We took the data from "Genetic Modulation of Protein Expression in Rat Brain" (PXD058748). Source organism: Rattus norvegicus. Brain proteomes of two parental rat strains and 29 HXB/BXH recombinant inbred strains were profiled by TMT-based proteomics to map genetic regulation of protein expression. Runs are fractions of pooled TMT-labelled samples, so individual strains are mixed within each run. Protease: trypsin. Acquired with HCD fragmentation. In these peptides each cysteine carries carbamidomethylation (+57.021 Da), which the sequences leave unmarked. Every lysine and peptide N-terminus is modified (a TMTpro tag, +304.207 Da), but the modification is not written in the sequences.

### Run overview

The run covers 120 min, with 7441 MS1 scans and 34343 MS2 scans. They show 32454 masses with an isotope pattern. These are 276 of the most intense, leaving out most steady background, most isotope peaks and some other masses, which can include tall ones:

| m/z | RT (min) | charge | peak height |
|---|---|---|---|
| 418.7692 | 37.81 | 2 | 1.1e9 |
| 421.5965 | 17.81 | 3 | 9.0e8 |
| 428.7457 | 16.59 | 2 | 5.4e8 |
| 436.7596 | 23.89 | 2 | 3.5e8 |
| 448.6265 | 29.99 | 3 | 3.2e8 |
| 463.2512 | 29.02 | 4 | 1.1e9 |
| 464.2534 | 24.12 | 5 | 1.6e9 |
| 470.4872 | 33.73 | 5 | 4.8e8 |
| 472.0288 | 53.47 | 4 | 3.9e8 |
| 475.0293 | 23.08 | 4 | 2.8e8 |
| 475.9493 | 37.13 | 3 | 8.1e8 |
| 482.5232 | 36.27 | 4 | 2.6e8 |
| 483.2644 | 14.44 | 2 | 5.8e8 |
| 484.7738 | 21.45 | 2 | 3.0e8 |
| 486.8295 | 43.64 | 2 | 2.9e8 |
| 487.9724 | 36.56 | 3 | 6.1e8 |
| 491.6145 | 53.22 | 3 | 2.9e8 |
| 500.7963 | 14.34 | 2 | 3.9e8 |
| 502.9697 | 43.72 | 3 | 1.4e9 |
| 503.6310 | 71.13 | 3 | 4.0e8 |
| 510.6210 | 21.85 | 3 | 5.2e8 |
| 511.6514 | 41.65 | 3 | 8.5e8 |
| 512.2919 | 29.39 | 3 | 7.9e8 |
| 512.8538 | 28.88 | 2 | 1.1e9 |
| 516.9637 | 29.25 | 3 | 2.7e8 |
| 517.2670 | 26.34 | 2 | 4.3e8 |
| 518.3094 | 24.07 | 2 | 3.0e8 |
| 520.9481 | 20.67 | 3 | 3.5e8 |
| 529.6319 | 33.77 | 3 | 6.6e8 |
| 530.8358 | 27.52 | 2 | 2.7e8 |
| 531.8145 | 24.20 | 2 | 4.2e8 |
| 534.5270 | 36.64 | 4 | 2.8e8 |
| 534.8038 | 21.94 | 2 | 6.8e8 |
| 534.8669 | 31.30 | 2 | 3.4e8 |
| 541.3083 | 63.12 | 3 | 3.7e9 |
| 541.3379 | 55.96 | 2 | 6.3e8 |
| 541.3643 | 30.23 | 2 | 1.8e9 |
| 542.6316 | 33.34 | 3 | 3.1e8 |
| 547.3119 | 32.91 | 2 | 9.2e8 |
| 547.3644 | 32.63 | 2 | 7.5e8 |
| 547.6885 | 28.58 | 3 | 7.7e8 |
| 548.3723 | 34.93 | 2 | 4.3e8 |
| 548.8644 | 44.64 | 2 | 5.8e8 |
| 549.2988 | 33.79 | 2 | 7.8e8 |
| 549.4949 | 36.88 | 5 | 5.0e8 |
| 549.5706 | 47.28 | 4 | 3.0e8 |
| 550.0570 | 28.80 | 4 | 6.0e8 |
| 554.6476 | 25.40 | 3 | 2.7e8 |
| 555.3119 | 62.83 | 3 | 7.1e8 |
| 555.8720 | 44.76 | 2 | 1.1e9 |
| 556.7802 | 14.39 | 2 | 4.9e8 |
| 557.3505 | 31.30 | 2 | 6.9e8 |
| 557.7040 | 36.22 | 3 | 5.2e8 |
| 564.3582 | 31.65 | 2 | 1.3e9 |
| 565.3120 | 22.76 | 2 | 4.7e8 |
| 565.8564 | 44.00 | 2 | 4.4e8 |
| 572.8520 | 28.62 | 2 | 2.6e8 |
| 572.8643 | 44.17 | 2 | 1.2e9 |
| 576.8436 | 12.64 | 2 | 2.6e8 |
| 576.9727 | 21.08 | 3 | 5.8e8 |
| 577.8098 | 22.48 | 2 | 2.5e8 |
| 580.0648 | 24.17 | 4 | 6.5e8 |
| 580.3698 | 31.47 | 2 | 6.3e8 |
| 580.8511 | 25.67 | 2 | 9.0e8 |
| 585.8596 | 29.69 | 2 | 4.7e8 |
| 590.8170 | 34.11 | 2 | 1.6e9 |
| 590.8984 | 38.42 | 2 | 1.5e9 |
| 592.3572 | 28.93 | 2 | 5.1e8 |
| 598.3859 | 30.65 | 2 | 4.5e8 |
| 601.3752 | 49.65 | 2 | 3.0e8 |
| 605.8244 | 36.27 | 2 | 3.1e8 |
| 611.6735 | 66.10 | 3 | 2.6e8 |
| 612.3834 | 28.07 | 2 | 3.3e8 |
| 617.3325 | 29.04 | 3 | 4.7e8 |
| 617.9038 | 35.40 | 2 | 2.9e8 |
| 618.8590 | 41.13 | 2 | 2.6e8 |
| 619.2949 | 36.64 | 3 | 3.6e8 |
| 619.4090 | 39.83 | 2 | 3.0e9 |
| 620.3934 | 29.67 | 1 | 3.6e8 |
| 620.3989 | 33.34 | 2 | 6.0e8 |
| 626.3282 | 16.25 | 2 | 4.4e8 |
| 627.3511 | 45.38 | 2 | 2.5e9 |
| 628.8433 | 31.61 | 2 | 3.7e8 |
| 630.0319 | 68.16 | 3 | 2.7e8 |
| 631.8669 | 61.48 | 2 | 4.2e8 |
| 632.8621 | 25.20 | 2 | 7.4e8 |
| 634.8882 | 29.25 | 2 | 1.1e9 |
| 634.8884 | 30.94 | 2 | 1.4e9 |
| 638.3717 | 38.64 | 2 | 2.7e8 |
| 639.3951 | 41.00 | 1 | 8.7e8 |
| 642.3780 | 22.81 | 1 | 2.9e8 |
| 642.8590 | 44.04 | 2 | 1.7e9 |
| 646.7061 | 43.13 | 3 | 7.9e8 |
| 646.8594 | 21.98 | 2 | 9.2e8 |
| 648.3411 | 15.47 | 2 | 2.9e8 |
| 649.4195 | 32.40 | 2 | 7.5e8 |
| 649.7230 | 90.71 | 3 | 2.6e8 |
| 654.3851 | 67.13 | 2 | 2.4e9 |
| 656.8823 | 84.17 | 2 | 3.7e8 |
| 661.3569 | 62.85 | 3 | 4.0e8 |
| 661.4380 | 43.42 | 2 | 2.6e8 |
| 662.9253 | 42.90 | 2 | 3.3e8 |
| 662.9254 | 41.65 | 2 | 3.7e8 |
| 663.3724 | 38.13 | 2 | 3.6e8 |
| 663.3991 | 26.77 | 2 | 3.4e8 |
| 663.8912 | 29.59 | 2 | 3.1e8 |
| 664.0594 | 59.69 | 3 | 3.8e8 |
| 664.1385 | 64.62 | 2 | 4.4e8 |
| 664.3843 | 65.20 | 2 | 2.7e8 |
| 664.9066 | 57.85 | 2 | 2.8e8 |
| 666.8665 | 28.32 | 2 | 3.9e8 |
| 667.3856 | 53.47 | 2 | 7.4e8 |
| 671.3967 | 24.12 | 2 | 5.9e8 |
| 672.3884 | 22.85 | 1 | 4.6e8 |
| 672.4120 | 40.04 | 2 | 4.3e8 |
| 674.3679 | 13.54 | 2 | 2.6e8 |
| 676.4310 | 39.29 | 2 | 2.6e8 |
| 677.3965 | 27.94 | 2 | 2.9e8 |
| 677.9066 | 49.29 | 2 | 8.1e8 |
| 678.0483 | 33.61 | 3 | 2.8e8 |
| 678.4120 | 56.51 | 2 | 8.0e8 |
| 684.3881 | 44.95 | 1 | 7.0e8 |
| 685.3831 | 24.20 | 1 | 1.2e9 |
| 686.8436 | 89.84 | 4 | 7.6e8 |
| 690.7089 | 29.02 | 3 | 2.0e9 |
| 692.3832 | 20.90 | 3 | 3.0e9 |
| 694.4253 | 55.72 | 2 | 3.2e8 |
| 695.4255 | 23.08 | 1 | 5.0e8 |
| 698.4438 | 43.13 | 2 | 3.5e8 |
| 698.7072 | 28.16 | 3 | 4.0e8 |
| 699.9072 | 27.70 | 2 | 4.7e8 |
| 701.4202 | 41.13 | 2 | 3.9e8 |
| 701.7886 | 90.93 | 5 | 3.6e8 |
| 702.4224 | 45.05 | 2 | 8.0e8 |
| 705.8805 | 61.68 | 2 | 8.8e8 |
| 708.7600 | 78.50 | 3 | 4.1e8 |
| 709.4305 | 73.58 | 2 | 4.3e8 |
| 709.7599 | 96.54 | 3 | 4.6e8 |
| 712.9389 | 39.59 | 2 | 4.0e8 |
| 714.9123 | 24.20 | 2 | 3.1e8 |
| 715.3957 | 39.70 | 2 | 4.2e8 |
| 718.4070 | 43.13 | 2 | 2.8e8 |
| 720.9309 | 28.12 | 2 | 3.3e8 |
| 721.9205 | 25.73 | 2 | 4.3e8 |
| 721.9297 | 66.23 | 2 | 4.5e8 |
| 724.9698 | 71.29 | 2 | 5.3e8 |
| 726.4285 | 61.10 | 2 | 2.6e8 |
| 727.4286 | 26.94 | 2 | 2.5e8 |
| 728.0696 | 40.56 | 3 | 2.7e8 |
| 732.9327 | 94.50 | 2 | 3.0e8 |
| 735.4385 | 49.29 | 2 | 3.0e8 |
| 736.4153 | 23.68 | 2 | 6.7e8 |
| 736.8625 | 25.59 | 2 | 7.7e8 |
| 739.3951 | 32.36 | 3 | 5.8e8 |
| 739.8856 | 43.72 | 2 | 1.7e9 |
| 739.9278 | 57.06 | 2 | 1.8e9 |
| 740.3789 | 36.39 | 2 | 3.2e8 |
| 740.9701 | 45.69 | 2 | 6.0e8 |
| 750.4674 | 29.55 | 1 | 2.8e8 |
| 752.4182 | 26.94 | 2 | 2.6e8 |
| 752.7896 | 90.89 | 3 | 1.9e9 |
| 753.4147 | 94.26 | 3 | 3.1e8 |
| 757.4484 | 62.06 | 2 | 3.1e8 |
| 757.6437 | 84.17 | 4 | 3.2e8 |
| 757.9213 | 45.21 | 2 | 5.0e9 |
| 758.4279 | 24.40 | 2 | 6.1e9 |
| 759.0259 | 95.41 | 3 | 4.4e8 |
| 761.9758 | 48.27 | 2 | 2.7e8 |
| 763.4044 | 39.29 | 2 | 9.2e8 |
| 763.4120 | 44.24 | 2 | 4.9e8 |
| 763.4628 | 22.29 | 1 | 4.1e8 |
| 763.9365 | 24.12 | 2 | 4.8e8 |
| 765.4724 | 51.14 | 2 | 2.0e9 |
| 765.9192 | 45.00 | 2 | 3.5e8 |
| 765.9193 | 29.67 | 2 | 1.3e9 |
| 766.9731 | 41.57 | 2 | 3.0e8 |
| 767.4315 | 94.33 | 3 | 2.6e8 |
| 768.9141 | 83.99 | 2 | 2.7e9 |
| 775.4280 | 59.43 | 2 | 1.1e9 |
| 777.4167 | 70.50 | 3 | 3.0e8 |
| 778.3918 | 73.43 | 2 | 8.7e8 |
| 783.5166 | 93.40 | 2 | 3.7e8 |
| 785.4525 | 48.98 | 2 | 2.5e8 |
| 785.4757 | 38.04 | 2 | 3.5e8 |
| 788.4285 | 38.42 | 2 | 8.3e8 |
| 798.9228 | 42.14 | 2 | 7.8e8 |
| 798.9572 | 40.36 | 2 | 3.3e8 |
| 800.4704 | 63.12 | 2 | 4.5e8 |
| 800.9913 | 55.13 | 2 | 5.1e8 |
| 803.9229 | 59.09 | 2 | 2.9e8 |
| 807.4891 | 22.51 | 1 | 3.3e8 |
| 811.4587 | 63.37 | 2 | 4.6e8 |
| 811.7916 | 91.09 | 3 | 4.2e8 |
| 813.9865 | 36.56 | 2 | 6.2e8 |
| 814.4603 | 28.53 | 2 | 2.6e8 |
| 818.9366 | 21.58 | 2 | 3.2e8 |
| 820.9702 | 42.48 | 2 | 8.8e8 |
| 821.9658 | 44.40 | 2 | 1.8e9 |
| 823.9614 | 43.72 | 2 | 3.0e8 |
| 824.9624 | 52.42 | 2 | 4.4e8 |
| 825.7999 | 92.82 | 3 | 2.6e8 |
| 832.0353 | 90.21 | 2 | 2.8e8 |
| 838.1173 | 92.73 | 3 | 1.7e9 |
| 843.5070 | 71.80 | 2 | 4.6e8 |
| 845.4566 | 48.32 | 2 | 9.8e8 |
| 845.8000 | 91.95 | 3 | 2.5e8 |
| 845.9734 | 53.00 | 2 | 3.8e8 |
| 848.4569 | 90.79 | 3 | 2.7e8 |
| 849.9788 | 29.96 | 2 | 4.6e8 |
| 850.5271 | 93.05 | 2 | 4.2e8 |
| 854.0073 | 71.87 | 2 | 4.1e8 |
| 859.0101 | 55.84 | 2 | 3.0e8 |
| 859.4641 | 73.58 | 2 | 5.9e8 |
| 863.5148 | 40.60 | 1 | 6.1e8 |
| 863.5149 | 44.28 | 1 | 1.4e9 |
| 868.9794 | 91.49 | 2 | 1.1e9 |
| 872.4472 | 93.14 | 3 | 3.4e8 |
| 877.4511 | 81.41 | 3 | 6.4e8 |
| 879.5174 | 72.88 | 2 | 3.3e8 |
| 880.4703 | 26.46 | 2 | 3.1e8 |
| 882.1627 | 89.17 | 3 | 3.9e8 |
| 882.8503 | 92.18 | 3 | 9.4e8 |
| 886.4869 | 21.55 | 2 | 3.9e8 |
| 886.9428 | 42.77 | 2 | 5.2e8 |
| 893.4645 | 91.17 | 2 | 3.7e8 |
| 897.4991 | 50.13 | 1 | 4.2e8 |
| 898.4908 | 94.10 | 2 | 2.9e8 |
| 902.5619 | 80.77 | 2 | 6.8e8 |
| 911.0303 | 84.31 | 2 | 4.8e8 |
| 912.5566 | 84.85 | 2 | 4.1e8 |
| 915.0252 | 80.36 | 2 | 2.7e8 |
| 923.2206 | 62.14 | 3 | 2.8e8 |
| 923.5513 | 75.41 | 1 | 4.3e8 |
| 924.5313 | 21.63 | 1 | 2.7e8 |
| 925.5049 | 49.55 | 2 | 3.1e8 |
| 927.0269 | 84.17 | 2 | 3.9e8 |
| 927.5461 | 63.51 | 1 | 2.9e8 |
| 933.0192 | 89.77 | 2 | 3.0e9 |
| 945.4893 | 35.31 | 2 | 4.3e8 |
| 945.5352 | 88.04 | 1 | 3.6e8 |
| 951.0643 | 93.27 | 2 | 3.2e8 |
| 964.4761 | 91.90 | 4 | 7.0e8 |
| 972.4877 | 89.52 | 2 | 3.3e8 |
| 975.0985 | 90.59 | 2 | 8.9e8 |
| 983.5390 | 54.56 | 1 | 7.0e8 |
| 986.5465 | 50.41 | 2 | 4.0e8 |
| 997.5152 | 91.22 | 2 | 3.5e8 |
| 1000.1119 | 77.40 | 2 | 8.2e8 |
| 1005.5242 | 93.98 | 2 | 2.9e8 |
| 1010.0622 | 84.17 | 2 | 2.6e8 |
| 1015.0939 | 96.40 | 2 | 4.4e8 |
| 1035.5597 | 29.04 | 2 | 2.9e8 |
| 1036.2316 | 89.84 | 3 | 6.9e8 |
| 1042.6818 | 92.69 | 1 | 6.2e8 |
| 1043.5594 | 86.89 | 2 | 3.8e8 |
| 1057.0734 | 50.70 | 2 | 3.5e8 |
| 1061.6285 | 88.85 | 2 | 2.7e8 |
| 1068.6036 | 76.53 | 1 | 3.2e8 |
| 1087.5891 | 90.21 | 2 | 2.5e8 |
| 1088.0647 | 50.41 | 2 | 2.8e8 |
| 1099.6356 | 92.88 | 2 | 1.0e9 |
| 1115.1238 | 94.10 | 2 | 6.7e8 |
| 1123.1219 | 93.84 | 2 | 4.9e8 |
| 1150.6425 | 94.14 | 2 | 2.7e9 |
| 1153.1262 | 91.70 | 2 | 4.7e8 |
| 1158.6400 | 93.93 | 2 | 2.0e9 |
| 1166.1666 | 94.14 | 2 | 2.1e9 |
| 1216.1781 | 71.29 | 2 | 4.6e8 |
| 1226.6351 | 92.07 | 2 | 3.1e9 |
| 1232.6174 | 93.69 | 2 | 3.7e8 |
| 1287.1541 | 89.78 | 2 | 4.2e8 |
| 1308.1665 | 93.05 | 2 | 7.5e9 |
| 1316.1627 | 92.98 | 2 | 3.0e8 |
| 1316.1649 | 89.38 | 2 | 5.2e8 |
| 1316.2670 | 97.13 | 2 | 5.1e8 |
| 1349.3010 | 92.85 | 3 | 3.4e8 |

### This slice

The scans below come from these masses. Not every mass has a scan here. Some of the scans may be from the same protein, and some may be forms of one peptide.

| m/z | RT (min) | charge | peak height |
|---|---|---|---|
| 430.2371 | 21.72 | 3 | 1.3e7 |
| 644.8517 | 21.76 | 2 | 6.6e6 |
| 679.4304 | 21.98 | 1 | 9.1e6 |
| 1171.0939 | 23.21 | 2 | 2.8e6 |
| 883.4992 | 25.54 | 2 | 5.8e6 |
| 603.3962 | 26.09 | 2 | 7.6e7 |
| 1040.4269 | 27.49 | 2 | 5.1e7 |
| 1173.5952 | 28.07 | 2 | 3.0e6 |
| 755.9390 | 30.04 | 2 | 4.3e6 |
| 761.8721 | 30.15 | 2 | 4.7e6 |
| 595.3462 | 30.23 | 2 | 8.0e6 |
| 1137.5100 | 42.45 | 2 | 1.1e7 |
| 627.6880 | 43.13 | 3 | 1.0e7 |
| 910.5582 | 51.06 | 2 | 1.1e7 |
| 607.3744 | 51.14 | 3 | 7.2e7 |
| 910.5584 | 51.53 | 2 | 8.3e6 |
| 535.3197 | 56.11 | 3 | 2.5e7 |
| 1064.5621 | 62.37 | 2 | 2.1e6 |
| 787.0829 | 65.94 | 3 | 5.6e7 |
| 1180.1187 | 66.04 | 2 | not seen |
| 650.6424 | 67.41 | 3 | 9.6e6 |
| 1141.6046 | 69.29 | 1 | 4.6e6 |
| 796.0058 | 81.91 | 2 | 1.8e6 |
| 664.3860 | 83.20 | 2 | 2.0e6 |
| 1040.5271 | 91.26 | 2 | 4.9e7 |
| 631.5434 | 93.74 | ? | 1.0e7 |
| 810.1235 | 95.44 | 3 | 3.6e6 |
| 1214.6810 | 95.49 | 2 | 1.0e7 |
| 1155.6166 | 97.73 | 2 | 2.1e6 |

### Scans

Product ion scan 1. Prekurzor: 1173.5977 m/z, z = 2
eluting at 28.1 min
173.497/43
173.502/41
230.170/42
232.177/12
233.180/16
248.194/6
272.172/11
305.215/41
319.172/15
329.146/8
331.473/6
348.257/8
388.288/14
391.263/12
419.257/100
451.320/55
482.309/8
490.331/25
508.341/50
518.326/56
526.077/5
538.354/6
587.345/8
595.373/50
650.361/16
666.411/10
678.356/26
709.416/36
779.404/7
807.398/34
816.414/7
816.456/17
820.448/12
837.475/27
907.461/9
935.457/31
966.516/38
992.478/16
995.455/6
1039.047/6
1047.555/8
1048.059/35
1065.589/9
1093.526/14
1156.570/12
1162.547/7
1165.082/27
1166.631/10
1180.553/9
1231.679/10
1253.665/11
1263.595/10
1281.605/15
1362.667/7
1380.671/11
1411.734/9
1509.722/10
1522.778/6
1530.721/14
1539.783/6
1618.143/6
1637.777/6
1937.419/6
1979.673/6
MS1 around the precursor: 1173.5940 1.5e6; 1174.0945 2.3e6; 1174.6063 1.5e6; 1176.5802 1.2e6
Possible peptides:
1. NVCEQGTSTVEQNSGK (confident)
Protein: TP53-binding protein 1 (Tp53bp1, F1M842)
Peak annotations: y1 451.320, y2 508.341, y3 595.373, y4 709.416, y5 837.475, y6 966.516, y7 1065.589, y8 1166.631, y9 1253.665, y11 1411.734, y12 1539.783, b1 419.257, b2 518.326, b3 678.356, b4 807.398, b5 935.457, b6 992.478, b7 1093.526, b8 1180.553, b9 1281.605, b10 1380.671, b11 1509.722, b12 1637.777, y5-NH3 820.448, y12-NH3 1522.778, b8-H2O 1162.547, b9-H2O 1263.595, b10-H2O 1362.667, a1 391.263, a2 490.331, a3 650.361, a4 779.404, a5 907.461, prec-NH3^2+ 1165.082, intact tag 305.215

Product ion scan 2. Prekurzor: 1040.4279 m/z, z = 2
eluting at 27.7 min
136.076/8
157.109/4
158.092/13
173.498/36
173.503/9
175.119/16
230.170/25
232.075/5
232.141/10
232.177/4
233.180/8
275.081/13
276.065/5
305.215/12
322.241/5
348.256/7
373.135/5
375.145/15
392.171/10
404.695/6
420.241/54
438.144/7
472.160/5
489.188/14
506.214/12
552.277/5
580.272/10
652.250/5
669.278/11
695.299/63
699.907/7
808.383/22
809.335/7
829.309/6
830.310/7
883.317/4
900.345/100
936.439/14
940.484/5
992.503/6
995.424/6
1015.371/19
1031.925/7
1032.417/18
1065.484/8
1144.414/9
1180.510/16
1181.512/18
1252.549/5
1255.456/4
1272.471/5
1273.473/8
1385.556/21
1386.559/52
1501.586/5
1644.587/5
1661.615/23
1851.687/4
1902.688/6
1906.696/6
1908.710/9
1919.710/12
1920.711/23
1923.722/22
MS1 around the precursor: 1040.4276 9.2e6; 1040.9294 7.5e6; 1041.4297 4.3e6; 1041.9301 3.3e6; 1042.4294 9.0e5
Possible peptides:
1. DCDLQEDACYNCGR (confident)
Protein: CCHC-type zinc finger nucleic acid binding protein (Cnbp, P62634)
Peak annotations: y1 175.119, y2 232.141, y3 392.171, y4 506.214, y5 669.278, y6 829.309, y7 900.345, y8 1015.371, y9 1144.414, y10 1272.471, y11 1385.556, b1 420.241, b2 580.272, b3 695.299, b4 808.383, b5 936.439, b6 1065.484, b7 1180.510, y1-H2O 157.109, y1-NH3 158.092, y3-NH3 375.145, y4-NH3 489.188, y5-NH3 652.250, y7-NH3 883.317, y10-NH3 1255.456, a2 552.277, internal AC 232.075, internal NC 275.081, internal CD 276.065, internal QED 373.135, internal CYN 438.144, immonium Y 136.076, intact tag 305.215, b7 M+1 1181.512

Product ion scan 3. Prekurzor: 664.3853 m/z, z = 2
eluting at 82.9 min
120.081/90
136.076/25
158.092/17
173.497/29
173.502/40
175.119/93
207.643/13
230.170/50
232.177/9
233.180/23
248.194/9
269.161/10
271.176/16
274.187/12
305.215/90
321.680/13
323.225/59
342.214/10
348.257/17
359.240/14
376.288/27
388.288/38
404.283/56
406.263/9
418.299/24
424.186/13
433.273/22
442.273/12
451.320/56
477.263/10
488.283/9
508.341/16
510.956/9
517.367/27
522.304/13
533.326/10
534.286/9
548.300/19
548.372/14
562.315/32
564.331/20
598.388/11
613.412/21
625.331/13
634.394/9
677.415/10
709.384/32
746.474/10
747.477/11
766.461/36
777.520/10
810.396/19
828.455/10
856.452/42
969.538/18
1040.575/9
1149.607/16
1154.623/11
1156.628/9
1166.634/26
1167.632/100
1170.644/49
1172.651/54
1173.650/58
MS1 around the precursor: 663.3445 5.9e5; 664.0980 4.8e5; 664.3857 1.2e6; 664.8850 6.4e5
Possible peptides:
1. QEFFIALR (confident)
Protein: Epidermal growth factor receptor substrate 15 (Eps15, A7BFV9)
Peak annotations: y1 175.119, y3 359.240, y6 766.461, b1 433.273, b2 562.315, b3 709.384, b4 856.452, b5 969.538, b6 1040.575, y1-NH3 158.092, y2-NH3 271.176, y3-NH3 342.214, a4 828.455, internal EFF 424.186, immonium F 120.081, intact tag 305.215

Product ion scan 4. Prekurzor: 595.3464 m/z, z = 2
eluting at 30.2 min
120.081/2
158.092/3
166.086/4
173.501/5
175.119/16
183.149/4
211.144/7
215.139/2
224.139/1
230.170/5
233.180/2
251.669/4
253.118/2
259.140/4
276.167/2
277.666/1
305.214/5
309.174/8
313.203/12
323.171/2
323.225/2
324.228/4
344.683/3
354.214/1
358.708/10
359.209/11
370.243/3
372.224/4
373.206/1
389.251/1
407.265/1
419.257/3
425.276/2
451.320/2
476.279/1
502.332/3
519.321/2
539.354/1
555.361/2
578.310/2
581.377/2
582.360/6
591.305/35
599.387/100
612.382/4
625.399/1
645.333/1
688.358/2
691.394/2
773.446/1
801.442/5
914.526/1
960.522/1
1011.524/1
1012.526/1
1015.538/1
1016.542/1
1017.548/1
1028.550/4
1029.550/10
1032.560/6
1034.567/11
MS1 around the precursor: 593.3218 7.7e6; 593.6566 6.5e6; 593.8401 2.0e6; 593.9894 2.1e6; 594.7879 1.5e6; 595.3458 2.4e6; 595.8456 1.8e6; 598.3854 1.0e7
Possible peptides:
1. NGDPLLTR (confident)
Protein: Contactin-4 (Cntn4, Q62845)
Peak annotations: y1 175.119, y2 276.167, y3 389.251, y4 502.332, y4^2+ 251.669, y5 599.387, b1 419.257, b2 476.279, b3 591.305, b4 688.358, b5 801.442, b6 914.526, y1-NH3 158.092, y2-NH3 259.140, y3-NH3 372.224, y5-H2O 581.377, y5-NH3 582.360, a5 773.446, internal PL-CO 183.149, internal PL 211.144, internal LT 215.139, internal PLL 324.228, internal PLLT 425.276, intact tag 305.214

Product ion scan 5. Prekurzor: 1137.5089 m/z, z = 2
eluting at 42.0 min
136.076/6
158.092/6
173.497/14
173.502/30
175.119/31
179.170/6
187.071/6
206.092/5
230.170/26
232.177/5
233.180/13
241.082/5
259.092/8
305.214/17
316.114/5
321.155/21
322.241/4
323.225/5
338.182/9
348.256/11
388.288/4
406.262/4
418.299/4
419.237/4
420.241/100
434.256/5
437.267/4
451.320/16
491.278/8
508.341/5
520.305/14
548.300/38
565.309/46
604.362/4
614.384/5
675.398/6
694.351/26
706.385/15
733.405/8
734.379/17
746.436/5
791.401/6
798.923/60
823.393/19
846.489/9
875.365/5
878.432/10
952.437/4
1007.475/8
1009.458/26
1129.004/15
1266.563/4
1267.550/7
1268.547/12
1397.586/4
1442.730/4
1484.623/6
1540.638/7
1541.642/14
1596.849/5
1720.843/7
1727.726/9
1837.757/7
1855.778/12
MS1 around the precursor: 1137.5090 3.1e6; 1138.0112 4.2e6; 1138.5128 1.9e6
Possible peptides:
1. DQWGSEEEGEEEGGIYR (confident)
Protein: CDC42 effector protein (Rho GTPase binding) 4 (Predicted), isoform CRA_a (Cdc42ep4, A0A8I5Y758)
Peak annotations: y1 175.119, y2 338.182, y5 565.309, y6 694.351, y7 823.393, y8 952.437, y9 1009.458, y11 1267.550, y14 1540.638, b1 420.241, b2 548.300, b3 734.379, b4 791.401, b5 878.432, b6 1007.475, y1-NH3 158.092, y2-NH3 321.155, y16-NH3 1837.757, a2 520.305, a3 706.385, prec-NH3^2+ 1129.004, internal EG 187.071, internal EE-H2O 241.082, internal EE 259.092, internal EEG 316.114, immonium Y 136.076, intact tag 305.214

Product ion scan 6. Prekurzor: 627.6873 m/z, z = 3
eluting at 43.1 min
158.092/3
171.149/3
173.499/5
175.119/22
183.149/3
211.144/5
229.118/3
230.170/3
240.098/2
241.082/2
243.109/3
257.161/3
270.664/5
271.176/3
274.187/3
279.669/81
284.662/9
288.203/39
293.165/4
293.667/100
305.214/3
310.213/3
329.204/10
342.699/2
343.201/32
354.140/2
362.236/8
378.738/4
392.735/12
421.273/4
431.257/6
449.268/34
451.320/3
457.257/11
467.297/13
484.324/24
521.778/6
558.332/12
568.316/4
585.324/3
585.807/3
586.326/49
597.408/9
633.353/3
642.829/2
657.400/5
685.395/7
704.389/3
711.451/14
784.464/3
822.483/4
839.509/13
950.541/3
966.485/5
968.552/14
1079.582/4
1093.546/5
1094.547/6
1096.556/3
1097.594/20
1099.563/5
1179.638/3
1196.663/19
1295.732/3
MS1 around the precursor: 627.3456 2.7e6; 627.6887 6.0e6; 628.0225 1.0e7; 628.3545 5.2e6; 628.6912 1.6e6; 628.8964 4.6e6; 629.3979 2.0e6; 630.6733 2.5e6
Possible peptides:
1. GSHVVEEQNLPLVR (confident)
Protein: TP53-binding protein 1 (Tp53bp1, F1M842)
Peak annotations: y1 175.119, y2 274.187, y4 484.324, y5 597.408, y6 711.451, y7 839.509, y8 968.552, y9 1097.594, y10 1196.663, y11 1295.732, b1 362.236, b2 449.268, b3 586.326, b3^2+ 293.667, b4 685.395, b4^2+ 343.201, b5 784.464, b5^2+ 392.735, b6^2+ 457.257, b7^2+ 521.778, b8^2+ 585.807, b9^2+ 642.829, y1-NH3 158.092, y2-NH3 257.161, y4-NH3 467.297, y7-NH3 822.483, y8-H2O 950.541, y9-H2O 1079.582, y10-NH3 1179.638, b2-H2O 431.257, b3-H2O 568.316, b3-H2O^2+ 284.662, a2 421.273, a3 558.332, a4 657.400, internal LP-CO 183.149, internal LP 211.144, internal VE 229.118, internal QN 243.109, internal PLV 310.213, intact tag 305.214

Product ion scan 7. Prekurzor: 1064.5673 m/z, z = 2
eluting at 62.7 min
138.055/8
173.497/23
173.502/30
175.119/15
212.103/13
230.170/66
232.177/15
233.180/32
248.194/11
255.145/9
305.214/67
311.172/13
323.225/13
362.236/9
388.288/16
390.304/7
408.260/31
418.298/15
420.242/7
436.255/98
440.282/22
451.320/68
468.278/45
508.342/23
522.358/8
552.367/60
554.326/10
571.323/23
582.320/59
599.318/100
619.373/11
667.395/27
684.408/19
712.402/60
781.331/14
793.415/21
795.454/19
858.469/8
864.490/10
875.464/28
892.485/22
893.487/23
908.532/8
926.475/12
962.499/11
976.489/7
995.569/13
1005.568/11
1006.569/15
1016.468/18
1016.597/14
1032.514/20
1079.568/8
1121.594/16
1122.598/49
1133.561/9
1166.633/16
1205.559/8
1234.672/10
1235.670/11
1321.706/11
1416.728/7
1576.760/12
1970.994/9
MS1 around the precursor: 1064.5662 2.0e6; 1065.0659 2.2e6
Possible peptides:
1. MYIYSGNSLQDTK (confident)
Protein: Phagosome assembly factor 1 (Phaf1, O08654)
Peak annotations: y1 451.320, y2 552.367, y3 667.395, y4 795.454, y5 908.532, y6 995.569, y8 1166.633, y10 1416.728, b1 436.255, b2 599.318, b3 712.402, b4 875.464, b5 962.499, b7 1133.561, b11 1576.760, a1 408.260, a2 571.323, a3 684.408, intact tag 305.214

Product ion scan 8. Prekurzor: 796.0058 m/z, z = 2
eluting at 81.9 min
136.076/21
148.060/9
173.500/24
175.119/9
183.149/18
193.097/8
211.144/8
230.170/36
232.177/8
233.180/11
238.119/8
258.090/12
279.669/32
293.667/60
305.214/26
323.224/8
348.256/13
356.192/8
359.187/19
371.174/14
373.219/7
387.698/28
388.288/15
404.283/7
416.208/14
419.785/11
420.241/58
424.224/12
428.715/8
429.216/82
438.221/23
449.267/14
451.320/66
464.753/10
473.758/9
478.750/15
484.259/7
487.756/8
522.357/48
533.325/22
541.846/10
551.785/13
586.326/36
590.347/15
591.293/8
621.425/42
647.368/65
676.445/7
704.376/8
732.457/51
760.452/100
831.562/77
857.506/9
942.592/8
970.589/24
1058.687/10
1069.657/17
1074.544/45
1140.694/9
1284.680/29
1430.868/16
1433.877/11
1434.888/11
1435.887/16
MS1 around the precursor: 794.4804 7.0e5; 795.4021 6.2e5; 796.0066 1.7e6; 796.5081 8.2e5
Possible peptides:
1. DLGGLPIVAK (confident)
Protein: Armadillo repeat-containing X-linked protein 3 (Armcx3, Q5XID7)
Peak annotations: y1 451.320, y2 522.357, y3 621.425, y5 831.562, y8 1058.687, b1 420.241, b2 533.325, b3 590.347, b4 647.368, b5 760.452, b6 857.506, b7 970.589, b8 1069.657, b9 1140.694, a5 732.457, a7 942.592, intact tag 305.214
Likely also present: GSHMGTVQPIPCLLSMPTR (3+), giving y1 175.119, y3 373.219, b2 449.267, b3 586.326, y5 591.293, y6 704.376, y9 1074.544, y11 1284.680

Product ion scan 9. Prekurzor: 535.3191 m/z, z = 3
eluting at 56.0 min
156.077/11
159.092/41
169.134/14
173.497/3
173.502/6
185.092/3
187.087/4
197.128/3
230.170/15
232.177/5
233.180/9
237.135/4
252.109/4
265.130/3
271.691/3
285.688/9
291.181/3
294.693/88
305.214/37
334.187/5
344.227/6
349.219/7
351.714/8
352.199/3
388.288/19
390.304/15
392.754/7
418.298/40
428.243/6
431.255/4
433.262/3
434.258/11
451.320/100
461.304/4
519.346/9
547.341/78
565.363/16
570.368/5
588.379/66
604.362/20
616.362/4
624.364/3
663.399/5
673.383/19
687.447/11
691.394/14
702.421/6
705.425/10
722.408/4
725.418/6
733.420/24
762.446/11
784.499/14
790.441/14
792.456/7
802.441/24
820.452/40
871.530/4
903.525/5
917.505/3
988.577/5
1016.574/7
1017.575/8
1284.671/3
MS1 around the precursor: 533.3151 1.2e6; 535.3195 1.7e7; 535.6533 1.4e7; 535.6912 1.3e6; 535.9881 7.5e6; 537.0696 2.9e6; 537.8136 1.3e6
Possible peptides:
1. LEWSPVHK (confident)
Protein: V-type proton ATPase subunit H (Atp6v1h, A0A8I5ZWI2)
Peak annotations: y1 451.320, y2 588.379, y2^2+ 294.693, y3 687.447, y3^2+ 344.227, y4 784.499, y4^2+ 392.754, y5 871.530, y5^3+ 291.181, b1 418.298, b2 547.341, b3 733.420, b4 820.452, b5 917.505, b6 1016.574, y2-H2O 570.368, b4-H2O 802.441, a1 390.304, a2 519.346, a3 705.425, a4 792.456, a6 988.577, internal PV-CO 169.134, internal SP 185.092, internal PV 197.128, internal VH 237.135, internal PVH 334.187, immonium W 159.092, intact tag 305.214, b6 M+1 1017.575

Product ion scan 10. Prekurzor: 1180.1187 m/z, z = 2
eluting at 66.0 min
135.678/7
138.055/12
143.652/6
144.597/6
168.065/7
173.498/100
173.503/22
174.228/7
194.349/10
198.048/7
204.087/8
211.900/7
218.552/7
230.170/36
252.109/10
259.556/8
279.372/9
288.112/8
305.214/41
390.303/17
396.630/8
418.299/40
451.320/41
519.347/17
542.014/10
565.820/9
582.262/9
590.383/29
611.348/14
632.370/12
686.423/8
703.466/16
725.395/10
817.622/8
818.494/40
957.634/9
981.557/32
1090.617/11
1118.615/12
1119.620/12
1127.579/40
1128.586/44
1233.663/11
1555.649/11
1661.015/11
Possible peptides:
1. LTALDYHNPTGFNCK (confident)
Protein: RNA transcription, translation and transport factor protein (Rtraf, Q6QI16)
Peak annotations: y1 451.320, y2 611.348, y3 725.395, y7 1127.579, b1 418.299, b2 519.347, b3 590.383, b4 703.466, b5 818.494, b6 981.557, b7 1118.615, a1 390.303, a7 1090.617, intact tag 305.214, b7 M+1 1119.620, y7 M+1 1128.586

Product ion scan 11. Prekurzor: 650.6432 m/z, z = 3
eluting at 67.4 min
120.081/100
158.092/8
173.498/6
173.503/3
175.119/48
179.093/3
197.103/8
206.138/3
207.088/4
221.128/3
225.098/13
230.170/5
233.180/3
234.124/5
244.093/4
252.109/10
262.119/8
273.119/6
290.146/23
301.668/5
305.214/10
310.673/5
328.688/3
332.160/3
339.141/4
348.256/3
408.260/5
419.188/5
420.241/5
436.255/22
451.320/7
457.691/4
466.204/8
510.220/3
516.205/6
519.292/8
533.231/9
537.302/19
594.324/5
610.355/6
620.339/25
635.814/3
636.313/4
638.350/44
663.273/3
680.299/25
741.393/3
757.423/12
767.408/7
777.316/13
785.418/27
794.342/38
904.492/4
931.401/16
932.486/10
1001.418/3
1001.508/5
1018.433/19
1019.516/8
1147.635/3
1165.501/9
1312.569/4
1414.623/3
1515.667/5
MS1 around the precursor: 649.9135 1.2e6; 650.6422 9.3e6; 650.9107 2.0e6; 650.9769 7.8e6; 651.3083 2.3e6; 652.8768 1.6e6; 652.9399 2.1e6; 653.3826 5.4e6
Possible peptides:
1. MTTFFSHNFNEDR (confident)
Protein: Dmx-like 2 (Dmxl2, A0A8I5ZMW1)
Peak annotations: y1 175.119, y2 290.146, y3 419.188, y4 533.231, y5 680.299, y6 794.342, y7 931.401, y7^2+ 466.204, y8 1018.433, y9 1165.501, y10 1312.569, b1 436.255, b2 537.302, b3 638.350, b4 785.418, b5 932.486, b6 1019.516, b8^2+ 635.814, y1-NH3 158.092, y2-NH3 273.119, y4-NH3 516.205, y5-NH3 663.273, y6-NH3 777.316, y7-NH3^2+ 457.691, b2-H2O 519.292, b3-H2O 620.339, b4-H2O 767.408, b6-H2O 1001.508, a1 408.260, a3 610.355, a4 757.423, a5 904.492, internal SH-CO 197.103, internal SH-H2O 207.088, internal SH 225.098, internal NF-CO 234.124, internal NE 244.093, internal HN 252.109, internal NF 262.119, internal SHN 339.141, immonium F 120.081, intact tag 305.214, b8^2+ M+1 636.313

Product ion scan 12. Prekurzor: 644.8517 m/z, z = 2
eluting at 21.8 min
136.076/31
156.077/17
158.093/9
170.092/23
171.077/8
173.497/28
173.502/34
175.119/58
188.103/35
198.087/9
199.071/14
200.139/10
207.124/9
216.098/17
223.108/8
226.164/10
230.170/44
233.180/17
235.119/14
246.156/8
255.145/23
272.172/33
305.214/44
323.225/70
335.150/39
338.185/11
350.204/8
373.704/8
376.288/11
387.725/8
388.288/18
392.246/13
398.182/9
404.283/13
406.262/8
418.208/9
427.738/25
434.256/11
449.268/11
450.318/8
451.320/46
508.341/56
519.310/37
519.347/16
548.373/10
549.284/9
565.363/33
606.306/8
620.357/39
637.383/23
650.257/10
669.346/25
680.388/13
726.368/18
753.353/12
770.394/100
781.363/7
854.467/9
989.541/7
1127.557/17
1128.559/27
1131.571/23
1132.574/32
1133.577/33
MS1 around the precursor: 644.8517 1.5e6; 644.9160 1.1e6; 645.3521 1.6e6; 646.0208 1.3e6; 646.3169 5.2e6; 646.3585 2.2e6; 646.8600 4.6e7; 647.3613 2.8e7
Possible peptides:
1. VDTPHYPR (probable)
Protein: Protein kinase C delta type (Prkcd, P09215)
Peak annotations: y1 175.119, y2 272.172, y5 669.346, y6 770.394, b1 404.283, b2 519.310, b3 620.357, b5 854.467, b5^2+ 427.738, y1-NH3 158.093, y2-NH3 255.145, y3-NH3 418.208, a1 376.288, internal PHY 398.182, immonium Y 136.076, intact tag 305.214

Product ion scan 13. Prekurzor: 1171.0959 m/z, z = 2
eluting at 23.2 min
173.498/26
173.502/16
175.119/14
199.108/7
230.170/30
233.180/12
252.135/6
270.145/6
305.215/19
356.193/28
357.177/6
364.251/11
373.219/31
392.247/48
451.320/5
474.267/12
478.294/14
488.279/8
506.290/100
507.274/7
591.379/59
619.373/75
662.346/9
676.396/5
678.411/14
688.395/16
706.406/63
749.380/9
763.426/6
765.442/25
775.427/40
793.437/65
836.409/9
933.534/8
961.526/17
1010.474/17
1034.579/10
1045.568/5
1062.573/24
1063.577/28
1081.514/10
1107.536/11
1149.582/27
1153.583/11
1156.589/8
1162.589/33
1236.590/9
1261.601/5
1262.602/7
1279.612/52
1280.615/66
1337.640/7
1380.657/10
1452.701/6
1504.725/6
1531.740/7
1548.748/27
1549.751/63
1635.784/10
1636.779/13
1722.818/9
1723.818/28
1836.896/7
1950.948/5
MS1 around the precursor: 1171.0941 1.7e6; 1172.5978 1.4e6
Possible peptides:
1. SNISSPATPTASSSSSTTPTR (confident)
Protein: TP53-binding protein 1 (Tp53bp1, F1M842)
Peak annotations: y1 175.119, y3 373.219, y4 474.267, y6 662.346, y7 749.380, y8 836.409, y10 1010.474, y11 1081.514, y13 1279.612, y14 1380.657, y16 1548.748, y17 1635.784, y18 1722.818, b1 392.247, b2 506.290, b3 619.373, b4 706.406, b5 793.437, b7 961.526, b8 1062.573, y3-NH3 356.193, y13-H2O 1261.601, b2-H2O 488.279, b4-H2O 688.395, b5-H2O 775.427, b18-H2O 1950.948, a1 364.251, a2 478.294, a3 591.379, a4 678.411, a5 765.442, a7 933.534, a8 1034.579, prec-NH3^2+ 1162.589, internal TP 199.108, internal PAT-H2O 252.135, internal PAT 270.145, internal SPAT 357.177, intact tag 305.215, b8 M+1 1063.577, y13-H2O M+1 1262.602, y13 M+1 1280.615, y17 M+1 1636.779

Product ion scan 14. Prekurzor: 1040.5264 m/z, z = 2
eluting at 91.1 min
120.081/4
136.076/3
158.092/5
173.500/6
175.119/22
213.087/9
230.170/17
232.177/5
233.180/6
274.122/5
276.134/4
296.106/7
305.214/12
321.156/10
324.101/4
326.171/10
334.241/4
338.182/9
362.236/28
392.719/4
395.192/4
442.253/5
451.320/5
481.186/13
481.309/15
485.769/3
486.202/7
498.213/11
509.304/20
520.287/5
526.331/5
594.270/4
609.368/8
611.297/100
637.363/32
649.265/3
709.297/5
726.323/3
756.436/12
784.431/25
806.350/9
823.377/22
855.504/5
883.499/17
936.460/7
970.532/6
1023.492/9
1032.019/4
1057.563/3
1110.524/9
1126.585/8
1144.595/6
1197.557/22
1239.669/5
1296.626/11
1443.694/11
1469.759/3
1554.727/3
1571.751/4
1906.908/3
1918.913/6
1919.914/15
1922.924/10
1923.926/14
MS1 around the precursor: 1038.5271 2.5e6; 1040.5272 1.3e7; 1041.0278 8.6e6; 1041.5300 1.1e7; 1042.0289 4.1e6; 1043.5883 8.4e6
Possible peptides:
1. GFQFVSSSLPDICYR (confident)
Protein: CCHC-type zinc finger nucleic acid binding protein (Cnbp, P62634)
Peak annotations: y1 175.119, y2 338.182, y3 498.213, y4 611.297, y5 726.323, y6 823.377, y7 936.460, y8 1023.492, y9 1110.524, y10 1197.557, y11 1296.626, y12 1443.694, y13 1571.751, b1 362.236, b2 509.304, b3 637.363, b4 784.431, b5 883.499, b6 970.532, b7 1057.563, b8 1144.595, b11 1469.759, y1-NH3 158.092, y2-NH3 321.156, y3-NH3 481.186, y4-NH3 594.270, y5-NH3 709.297, y6-NH3 806.350, y13-NH3 1554.727, b8-H2O 1126.585, b9-H2O 1239.669, a1 334.241, a2 481.309, a3 609.368, a4 756.436, a5 855.504, prec-NH3^2+ 1032.019, internal PD 213.087, internal IC 274.122, internal FQ 276.134, internal CY-CO 296.106, internal CY 324.101, internal LPD 326.171, internal PDIC 486.202, internal PDICY 649.265, immonium F 120.081, immonium Y 136.076, intact tag 305.214

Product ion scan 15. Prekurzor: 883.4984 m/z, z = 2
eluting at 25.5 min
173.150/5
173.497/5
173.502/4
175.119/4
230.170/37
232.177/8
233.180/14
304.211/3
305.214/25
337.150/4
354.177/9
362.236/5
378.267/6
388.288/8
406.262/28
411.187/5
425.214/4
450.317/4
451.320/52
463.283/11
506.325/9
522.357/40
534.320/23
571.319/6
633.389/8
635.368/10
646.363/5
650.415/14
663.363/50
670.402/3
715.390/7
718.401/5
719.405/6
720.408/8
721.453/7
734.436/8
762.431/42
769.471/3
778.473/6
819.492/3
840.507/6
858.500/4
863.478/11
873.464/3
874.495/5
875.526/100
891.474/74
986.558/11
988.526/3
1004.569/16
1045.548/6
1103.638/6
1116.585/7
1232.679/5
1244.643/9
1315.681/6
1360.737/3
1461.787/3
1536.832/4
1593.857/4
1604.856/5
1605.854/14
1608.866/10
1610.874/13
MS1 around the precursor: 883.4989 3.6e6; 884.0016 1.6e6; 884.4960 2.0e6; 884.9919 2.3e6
Possible peptides:
1. TGAEVEPGAQAK (confident)
Protein: G-protein coupled receptor-associated sorting protein 1 (Gprasp1, Q920R4)
Peak annotations: y1 451.320, y2 522.357, y3 650.415, y4 721.453, y5 778.473, y6 875.526, y7 1004.569, y8 1103.638, y9 1232.679, y11 1360.737, b1 406.262, b2 463.283, b3 534.320, b4 663.363, b5 762.431, b6 891.474, b7 988.526, b8 1045.548, b9 1116.585, b10 1244.643, b11 1315.681, y3-NH3 633.389, y6-NH3 858.500, y7-H2O 986.558, b6-H2O 873.464, a1 378.267, a3 506.325, a4 635.368, a5 734.436, a6 863.478, prec-H2O^2+ 874.495, internal PGAQ 354.177, internal PGAQA 425.214, intact tag 305.214

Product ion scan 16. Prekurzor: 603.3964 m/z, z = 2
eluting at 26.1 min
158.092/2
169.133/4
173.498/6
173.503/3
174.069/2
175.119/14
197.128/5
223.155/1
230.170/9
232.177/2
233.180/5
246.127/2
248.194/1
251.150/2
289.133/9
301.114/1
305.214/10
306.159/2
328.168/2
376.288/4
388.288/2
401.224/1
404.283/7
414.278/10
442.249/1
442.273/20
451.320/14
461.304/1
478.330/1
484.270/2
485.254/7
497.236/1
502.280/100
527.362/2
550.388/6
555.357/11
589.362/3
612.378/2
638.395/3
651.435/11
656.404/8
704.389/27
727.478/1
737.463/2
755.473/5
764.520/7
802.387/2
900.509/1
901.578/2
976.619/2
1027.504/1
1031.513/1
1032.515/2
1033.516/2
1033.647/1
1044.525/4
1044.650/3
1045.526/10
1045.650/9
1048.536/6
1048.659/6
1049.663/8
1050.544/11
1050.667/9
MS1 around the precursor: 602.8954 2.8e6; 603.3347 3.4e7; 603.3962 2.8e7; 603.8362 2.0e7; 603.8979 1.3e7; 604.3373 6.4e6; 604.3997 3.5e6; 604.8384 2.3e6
Possible peptides:
1. HLLLLHR (possible)
2. HLLIIHR (possible)
Mass alone cannot separate the I and L versions.
Protein: MCF.2 cell line derived transforming sequence (Mcf2, A0ABK0LCG4), if the peptide is right
Peak annotations for the leading candidate: y1 175.119, y5 651.435, y6 764.520, b1 442.273, b2 555.357, y1-NH3 158.092, a1 414.278, a2 527.362, intact tag 305.214
Likely also present: VGQDPVMR (2+), giving y2 306.159, b2 461.304, y4 502.280, b3 589.362, b4 704.389, y7 802.387, b6 900.509

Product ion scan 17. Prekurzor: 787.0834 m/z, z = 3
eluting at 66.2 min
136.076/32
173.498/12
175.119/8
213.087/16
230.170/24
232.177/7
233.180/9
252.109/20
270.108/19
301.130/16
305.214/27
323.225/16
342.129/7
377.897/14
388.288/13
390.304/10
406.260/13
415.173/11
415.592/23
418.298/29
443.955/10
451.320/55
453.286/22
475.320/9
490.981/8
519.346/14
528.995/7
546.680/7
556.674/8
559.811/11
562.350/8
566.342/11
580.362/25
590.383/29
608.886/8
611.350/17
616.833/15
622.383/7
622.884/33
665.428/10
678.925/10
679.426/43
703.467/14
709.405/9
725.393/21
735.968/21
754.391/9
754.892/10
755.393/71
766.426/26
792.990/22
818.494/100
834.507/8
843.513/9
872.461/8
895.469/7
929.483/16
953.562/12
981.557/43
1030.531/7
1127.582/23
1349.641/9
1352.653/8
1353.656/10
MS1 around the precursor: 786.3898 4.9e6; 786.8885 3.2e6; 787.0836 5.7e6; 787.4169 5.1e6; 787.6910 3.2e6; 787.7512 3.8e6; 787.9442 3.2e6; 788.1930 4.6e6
Same neutral mass as scan 10, at another charge and at about the same time. The peaks in common include scan 10's b3, b4, b5, b6, y1, y2, y3 and y7.
Possible peptides:
1. LTALDYHNPTGFNCK (confident)
Protein: RNA transcription, translation and transport factor protein (Rtraf, Q6QI16)
Peak annotations: y1 451.320, y2 611.350, y3 725.393, y4 872.461, y5 929.483, y6 1030.531, y7 1127.582, b1 418.298, b2 519.346, b3 590.383, b4 703.467, b5 818.494, b6 981.557, b7^2+ 559.811, b8^2+ 616.833, a1 390.304, a6 953.562, internal YHN 415.173, immonium Y 136.076, intact tag 305.214

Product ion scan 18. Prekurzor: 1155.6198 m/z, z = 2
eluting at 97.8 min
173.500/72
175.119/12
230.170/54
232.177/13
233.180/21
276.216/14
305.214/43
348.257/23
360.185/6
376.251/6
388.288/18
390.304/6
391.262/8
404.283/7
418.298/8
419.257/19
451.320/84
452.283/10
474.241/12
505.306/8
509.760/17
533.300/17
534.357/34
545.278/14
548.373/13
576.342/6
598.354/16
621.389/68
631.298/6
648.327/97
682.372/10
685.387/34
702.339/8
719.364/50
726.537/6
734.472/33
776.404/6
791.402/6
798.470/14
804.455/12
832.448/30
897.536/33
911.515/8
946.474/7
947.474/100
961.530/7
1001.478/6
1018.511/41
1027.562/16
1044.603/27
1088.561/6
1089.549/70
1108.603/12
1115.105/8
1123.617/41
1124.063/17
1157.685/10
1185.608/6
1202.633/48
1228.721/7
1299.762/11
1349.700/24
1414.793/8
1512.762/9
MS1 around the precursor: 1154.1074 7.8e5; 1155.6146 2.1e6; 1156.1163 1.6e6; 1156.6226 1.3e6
Possible peptides:
1. NNDALDAALFYLSM[+15.9949]K (confident)
Protein: Dmx-like 2 (Dmxl2, A0A8I5ZMW1)
Peak annotations: y1 451.320, y2 598.354, y3 685.387, y4 798.470, y5 961.530, y6 1108.603, b1 419.257, b2 533.300, b3 648.327, b4 719.364, b5 832.448, b6 947.474, b7 1018.511, b8 1089.549, b9 1202.633, b10 1349.700, b11 1512.762, y2-CH4SO 534.357, y3-CH4SO 621.389, y4-CH4SO 734.472, y5-CH4SO 897.536, y6-CH4SO 1044.603, y7-CH4SO 1157.685, y8-CH4SO 1228.721, y9-CH4SO 1299.762, y10-CH4SO 1414.793, b3-NH3 631.298, b4-NH3 702.339, b7-NH3 1001.478, b9-NH3 1185.608, a1 391.262, a2 505.306, a5 804.455, prec-CH4SO^2+ 1123.617, intact tag 305.214

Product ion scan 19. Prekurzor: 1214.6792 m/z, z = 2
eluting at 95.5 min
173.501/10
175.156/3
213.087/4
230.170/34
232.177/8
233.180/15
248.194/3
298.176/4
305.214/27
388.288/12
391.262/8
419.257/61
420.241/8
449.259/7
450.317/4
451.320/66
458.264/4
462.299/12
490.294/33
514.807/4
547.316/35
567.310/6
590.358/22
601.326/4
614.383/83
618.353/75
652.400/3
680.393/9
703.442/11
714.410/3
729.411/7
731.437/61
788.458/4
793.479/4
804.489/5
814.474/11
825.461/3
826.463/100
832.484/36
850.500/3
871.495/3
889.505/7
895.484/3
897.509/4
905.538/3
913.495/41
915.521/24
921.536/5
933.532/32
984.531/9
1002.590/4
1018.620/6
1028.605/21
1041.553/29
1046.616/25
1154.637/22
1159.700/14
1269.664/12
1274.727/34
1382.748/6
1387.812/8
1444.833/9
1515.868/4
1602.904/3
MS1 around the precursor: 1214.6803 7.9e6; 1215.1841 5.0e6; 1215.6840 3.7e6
Possible peptides:
1. NAGALTTLLDLGASPDYK (confident)
Protein: SH3 and multiple ankyrin repeat domains protein 3 (Shank3, Q9JLU4)
Peak annotations: y1 451.320, y2 614.383, y3 729.411, y4 826.463, y5 913.495, y6 984.531, y7 1041.553, y8 1154.637, y9 1269.664, y10 1382.748, b1 419.257, b2 490.294, b3 547.316, b4 618.353, b5 731.437, b6 832.484, b7 933.532, b8 1046.616, b9 1159.700, b10 1274.727, b11 1387.812, b12 1444.833, b13 1515.868, b14 1602.904, y5-H2O 895.484, b4-NH3 601.326, b5-NH3 714.410, b6-H2O 814.474, b7-H2O 915.521, b8-H2O 1028.605, a1 391.262, a2 462.299, a4 590.358, a5 703.442, a6 804.489, a7 905.538, a8 1018.620, internal PD 213.087, intact tag 305.214

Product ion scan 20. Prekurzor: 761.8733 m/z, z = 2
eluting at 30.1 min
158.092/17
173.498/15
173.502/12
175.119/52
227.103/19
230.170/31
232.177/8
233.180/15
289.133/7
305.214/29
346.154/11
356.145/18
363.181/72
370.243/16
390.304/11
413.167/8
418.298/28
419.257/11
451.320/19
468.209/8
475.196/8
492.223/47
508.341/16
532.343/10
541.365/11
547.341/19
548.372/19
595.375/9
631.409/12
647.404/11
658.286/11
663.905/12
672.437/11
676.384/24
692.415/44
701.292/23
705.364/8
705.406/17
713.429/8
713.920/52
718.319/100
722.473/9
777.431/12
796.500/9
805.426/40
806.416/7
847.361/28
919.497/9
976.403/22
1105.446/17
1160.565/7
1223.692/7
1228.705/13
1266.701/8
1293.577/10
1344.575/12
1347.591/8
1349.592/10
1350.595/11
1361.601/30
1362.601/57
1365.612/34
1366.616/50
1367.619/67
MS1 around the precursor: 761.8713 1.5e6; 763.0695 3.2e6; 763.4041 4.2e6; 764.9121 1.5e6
Possible peptides:
1. LEEEPEEGMR (confident)
Protein: Formin 2 (Fmn2, A0A8I6AUE2)
Peak annotations: y1 175.119, y3 363.181, y4 492.223, y6 718.319, y7 847.361, y8 976.403, y9 1105.446, b1 418.298, b2 547.341, b3 676.384, b4 805.426, b7 1160.565, y1-NH3 158.092, y2-NH3 289.133, y3-NH3 346.154, y4-NH3 475.196, y6-NH3 701.292, a1 390.304, a4 777.431, internal EEP 356.145, internal PEEG 413.167, intact tag 305.214

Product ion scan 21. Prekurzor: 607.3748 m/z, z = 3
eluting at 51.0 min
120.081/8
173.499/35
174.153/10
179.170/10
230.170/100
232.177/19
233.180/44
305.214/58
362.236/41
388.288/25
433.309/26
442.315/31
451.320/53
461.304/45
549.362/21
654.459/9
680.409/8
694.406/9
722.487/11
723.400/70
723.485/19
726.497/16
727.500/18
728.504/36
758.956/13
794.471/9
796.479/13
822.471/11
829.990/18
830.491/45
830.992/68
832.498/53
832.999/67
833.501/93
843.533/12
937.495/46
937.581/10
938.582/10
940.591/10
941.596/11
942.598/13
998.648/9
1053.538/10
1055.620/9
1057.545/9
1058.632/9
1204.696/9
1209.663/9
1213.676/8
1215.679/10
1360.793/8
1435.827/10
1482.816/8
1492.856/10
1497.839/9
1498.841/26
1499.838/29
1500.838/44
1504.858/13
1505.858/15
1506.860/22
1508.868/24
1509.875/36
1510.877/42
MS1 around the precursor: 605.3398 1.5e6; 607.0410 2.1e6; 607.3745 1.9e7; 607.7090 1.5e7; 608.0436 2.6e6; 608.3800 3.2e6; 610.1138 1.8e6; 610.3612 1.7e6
Possible peptides:
1. GVFDVDKK (confident)
Protein: Succinyl-CoA:3-ketoacid coenzyme A transferase 1, mitochondrial (Oxct1, B2GV06)
Peak annotations: y1 451.320, y2^2+ 442.315, y3 998.648, y4^2+ 549.362, y6^2+ 680.409, b1 362.236, b2 461.304, b4 723.400, b5 822.471, b6 937.495, a2 433.309, a5 794.471, immonium F 120.081, intact tag 305.214

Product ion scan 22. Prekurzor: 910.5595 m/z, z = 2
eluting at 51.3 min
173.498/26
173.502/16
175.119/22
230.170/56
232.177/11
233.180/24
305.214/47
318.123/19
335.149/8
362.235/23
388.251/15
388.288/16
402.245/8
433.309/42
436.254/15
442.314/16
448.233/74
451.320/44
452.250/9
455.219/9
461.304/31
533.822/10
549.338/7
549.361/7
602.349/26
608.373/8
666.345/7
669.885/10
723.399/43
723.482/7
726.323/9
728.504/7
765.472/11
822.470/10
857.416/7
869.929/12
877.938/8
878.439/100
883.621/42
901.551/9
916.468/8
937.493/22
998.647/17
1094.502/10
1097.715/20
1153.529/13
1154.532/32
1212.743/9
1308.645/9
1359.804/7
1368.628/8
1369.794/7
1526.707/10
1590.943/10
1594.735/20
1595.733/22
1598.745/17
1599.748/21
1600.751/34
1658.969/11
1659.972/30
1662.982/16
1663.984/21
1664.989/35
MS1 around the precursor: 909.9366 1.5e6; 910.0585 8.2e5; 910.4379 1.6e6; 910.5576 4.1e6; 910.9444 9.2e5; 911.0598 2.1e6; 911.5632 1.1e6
Same neutral mass as scan 21, in a different charge state and at about the same time. The peaks in common include that scan's b1, b2, b4, b5, b6, y1, y3 and y4^2+.
Possible peptides:
1. GVFDVDKK (confident)
Protein: Succinyl-CoA:3-ketoacid coenzyme A transferase 1, mitochondrial (Oxct1, B2GV06)
Peak annotations: y1 451.320, y2 883.621, y3 998.647, y4 1097.715, y4^2+ 549.361, y5 1212.743, y6 1359.804, b1 362.235, b2 461.304, b3 608.373, b4 723.399, b5 822.470, b6 937.493, b7 1369.794, a2 433.309, prec-H2O^2+ 901.551, intact tag 305.214
Likely also present: M[+15.9949]VDNEAIYDICR (2+), giving y1 175.119, y2 335.149, y3 448.233, b3 666.345, y5 726.323, y9 1153.529

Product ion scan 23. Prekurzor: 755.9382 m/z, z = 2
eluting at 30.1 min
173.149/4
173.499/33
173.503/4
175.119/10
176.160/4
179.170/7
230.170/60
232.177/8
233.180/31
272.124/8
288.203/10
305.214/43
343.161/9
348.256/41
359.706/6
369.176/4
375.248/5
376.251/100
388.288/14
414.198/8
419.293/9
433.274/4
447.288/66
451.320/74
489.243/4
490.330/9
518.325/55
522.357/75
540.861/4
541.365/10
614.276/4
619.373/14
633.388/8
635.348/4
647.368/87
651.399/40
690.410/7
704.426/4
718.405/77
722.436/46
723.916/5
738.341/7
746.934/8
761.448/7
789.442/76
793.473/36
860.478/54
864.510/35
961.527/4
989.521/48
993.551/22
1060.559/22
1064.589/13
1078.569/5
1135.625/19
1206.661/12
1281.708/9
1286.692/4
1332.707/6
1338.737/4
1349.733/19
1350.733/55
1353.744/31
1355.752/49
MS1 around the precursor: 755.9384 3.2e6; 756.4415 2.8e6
Possible peptides:
1. AAAEAAAEAK (confident)
Protein: Melanoma-associated antigen D1 (Maged2, A0A0G2K8U1)
Peak annotations: y1 451.320, y2 522.357, y3 651.399, y4 722.436, y5 793.473, y6 864.510, y7 993.551, y8 1064.589, y9 1135.625, b1 376.251, b2 447.288, b3 518.325, b4 647.368, b5 718.405, b6 789.442, b7 860.478, b8 989.521, b9 1060.559, y3-H2O 633.388, y4-H2O 704.426, a1 348.256, a2 419.293, a3 490.330, a4 619.373, a5 690.410, a6 761.448, a8 961.527, prec-H2O^2+ 746.934, internal AAE 272.124, internal AAEA 343.161, intact tag 305.214

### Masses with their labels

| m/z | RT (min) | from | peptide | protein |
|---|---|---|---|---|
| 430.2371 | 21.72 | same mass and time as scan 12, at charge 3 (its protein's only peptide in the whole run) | VDTPHYPR | Prkcd (rests on one peptide) |
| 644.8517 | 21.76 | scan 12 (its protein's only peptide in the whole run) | VDTPHYPR | Prkcd (rests on one peptide) |
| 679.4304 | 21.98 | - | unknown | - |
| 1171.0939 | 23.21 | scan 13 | SNISSPATPTASSSSSTTPTR | Tp53bp1 |
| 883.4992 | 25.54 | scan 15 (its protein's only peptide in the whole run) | TGAEVEPGAQAK | Gprasp1 (rests on one peptide) |
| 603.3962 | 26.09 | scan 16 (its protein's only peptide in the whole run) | HLLLLHR (only a guess) | Mcf2, if the peptide is right (rests on one peptide) |
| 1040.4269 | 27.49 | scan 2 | DCDLQEDACYNCGR | Cnbp |
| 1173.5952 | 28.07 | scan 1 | NVCEQGTSTVEQNSGK | Tp53bp1 |
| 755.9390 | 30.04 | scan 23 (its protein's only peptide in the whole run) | AAAEAAAEAK | Maged2 (rests on one peptide) |
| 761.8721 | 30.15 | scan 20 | LEEEPEEGMR | Fmn2 |
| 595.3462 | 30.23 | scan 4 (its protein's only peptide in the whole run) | NGDPLLTR | Cntn4 (rests on one peptide) |
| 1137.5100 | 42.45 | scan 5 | DQWGSEEEGEEEGGIYR | Cdc42ep4 |
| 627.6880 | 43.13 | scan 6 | GSHVVEEQNLPLVR | Tp53bp1 |
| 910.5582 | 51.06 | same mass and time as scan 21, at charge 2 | GVFDVDKK | Oxct1 |
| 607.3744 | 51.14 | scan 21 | GVFDVDKK | Oxct1 |
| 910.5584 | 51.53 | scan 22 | GVFDVDKK | Oxct1 |
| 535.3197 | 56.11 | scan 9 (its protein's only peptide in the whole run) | LEWSPVHK | Atp6v1h (rests on one peptide) |
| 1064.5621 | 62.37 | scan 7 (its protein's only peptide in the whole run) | MYIYSGNSLQDTK | Phaf1 (rests on one peptide) |
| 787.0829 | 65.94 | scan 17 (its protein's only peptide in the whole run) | LTALDYHNPTGFNCK | Rtraf (rests on one peptide) |
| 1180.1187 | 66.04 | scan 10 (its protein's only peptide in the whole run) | LTALDYHNPTGFNCK | Rtraf (rests on one peptide) |
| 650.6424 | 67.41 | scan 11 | MTTFFSHNFNEDR | Dmxl2 |
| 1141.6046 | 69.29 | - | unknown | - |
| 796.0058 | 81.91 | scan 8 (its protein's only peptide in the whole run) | DLGGLPIVAK | Armcx3 (rests on one peptide) |
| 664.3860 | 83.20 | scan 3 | QEFFIALR | Eps15 |
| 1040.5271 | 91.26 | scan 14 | GFQFVSSSLPDICYR | Cnbp |
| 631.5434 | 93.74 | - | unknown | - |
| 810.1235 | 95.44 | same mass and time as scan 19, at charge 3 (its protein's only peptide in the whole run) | NAGALTTLLDLGASPDYK | Shank3 (rests on one peptide) |
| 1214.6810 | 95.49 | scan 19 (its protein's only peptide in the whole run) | NAGALTTLLDLGASPDYK | Shank3 (rests on one peptide) |
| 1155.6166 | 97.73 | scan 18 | NNDALDAALFYLSM[+15.9949]K | Dmxl2 |

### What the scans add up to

- Scans 1, 6 and 13: 3 peptides of TP53-binding protein 1 (Tp53bp1, F1M842). These scans cover residues 250-263, 1176-1191 and 1631-1651 of its 1972 residues.
- Scans 2 and 14: 2 peptides of CCHC-type zinc finger nucleic acid binding protein (Cnbp, P62634). These scans cover residues 42-56 and 66-79 of its 177 residues.
- Scans 11 and 18: 2 peptides of Dmx-like 2 (Dmxl2, A0A8I5ZMW1). These scans cover residues 1661-1675 and 1692-1704 of its 3035 residues.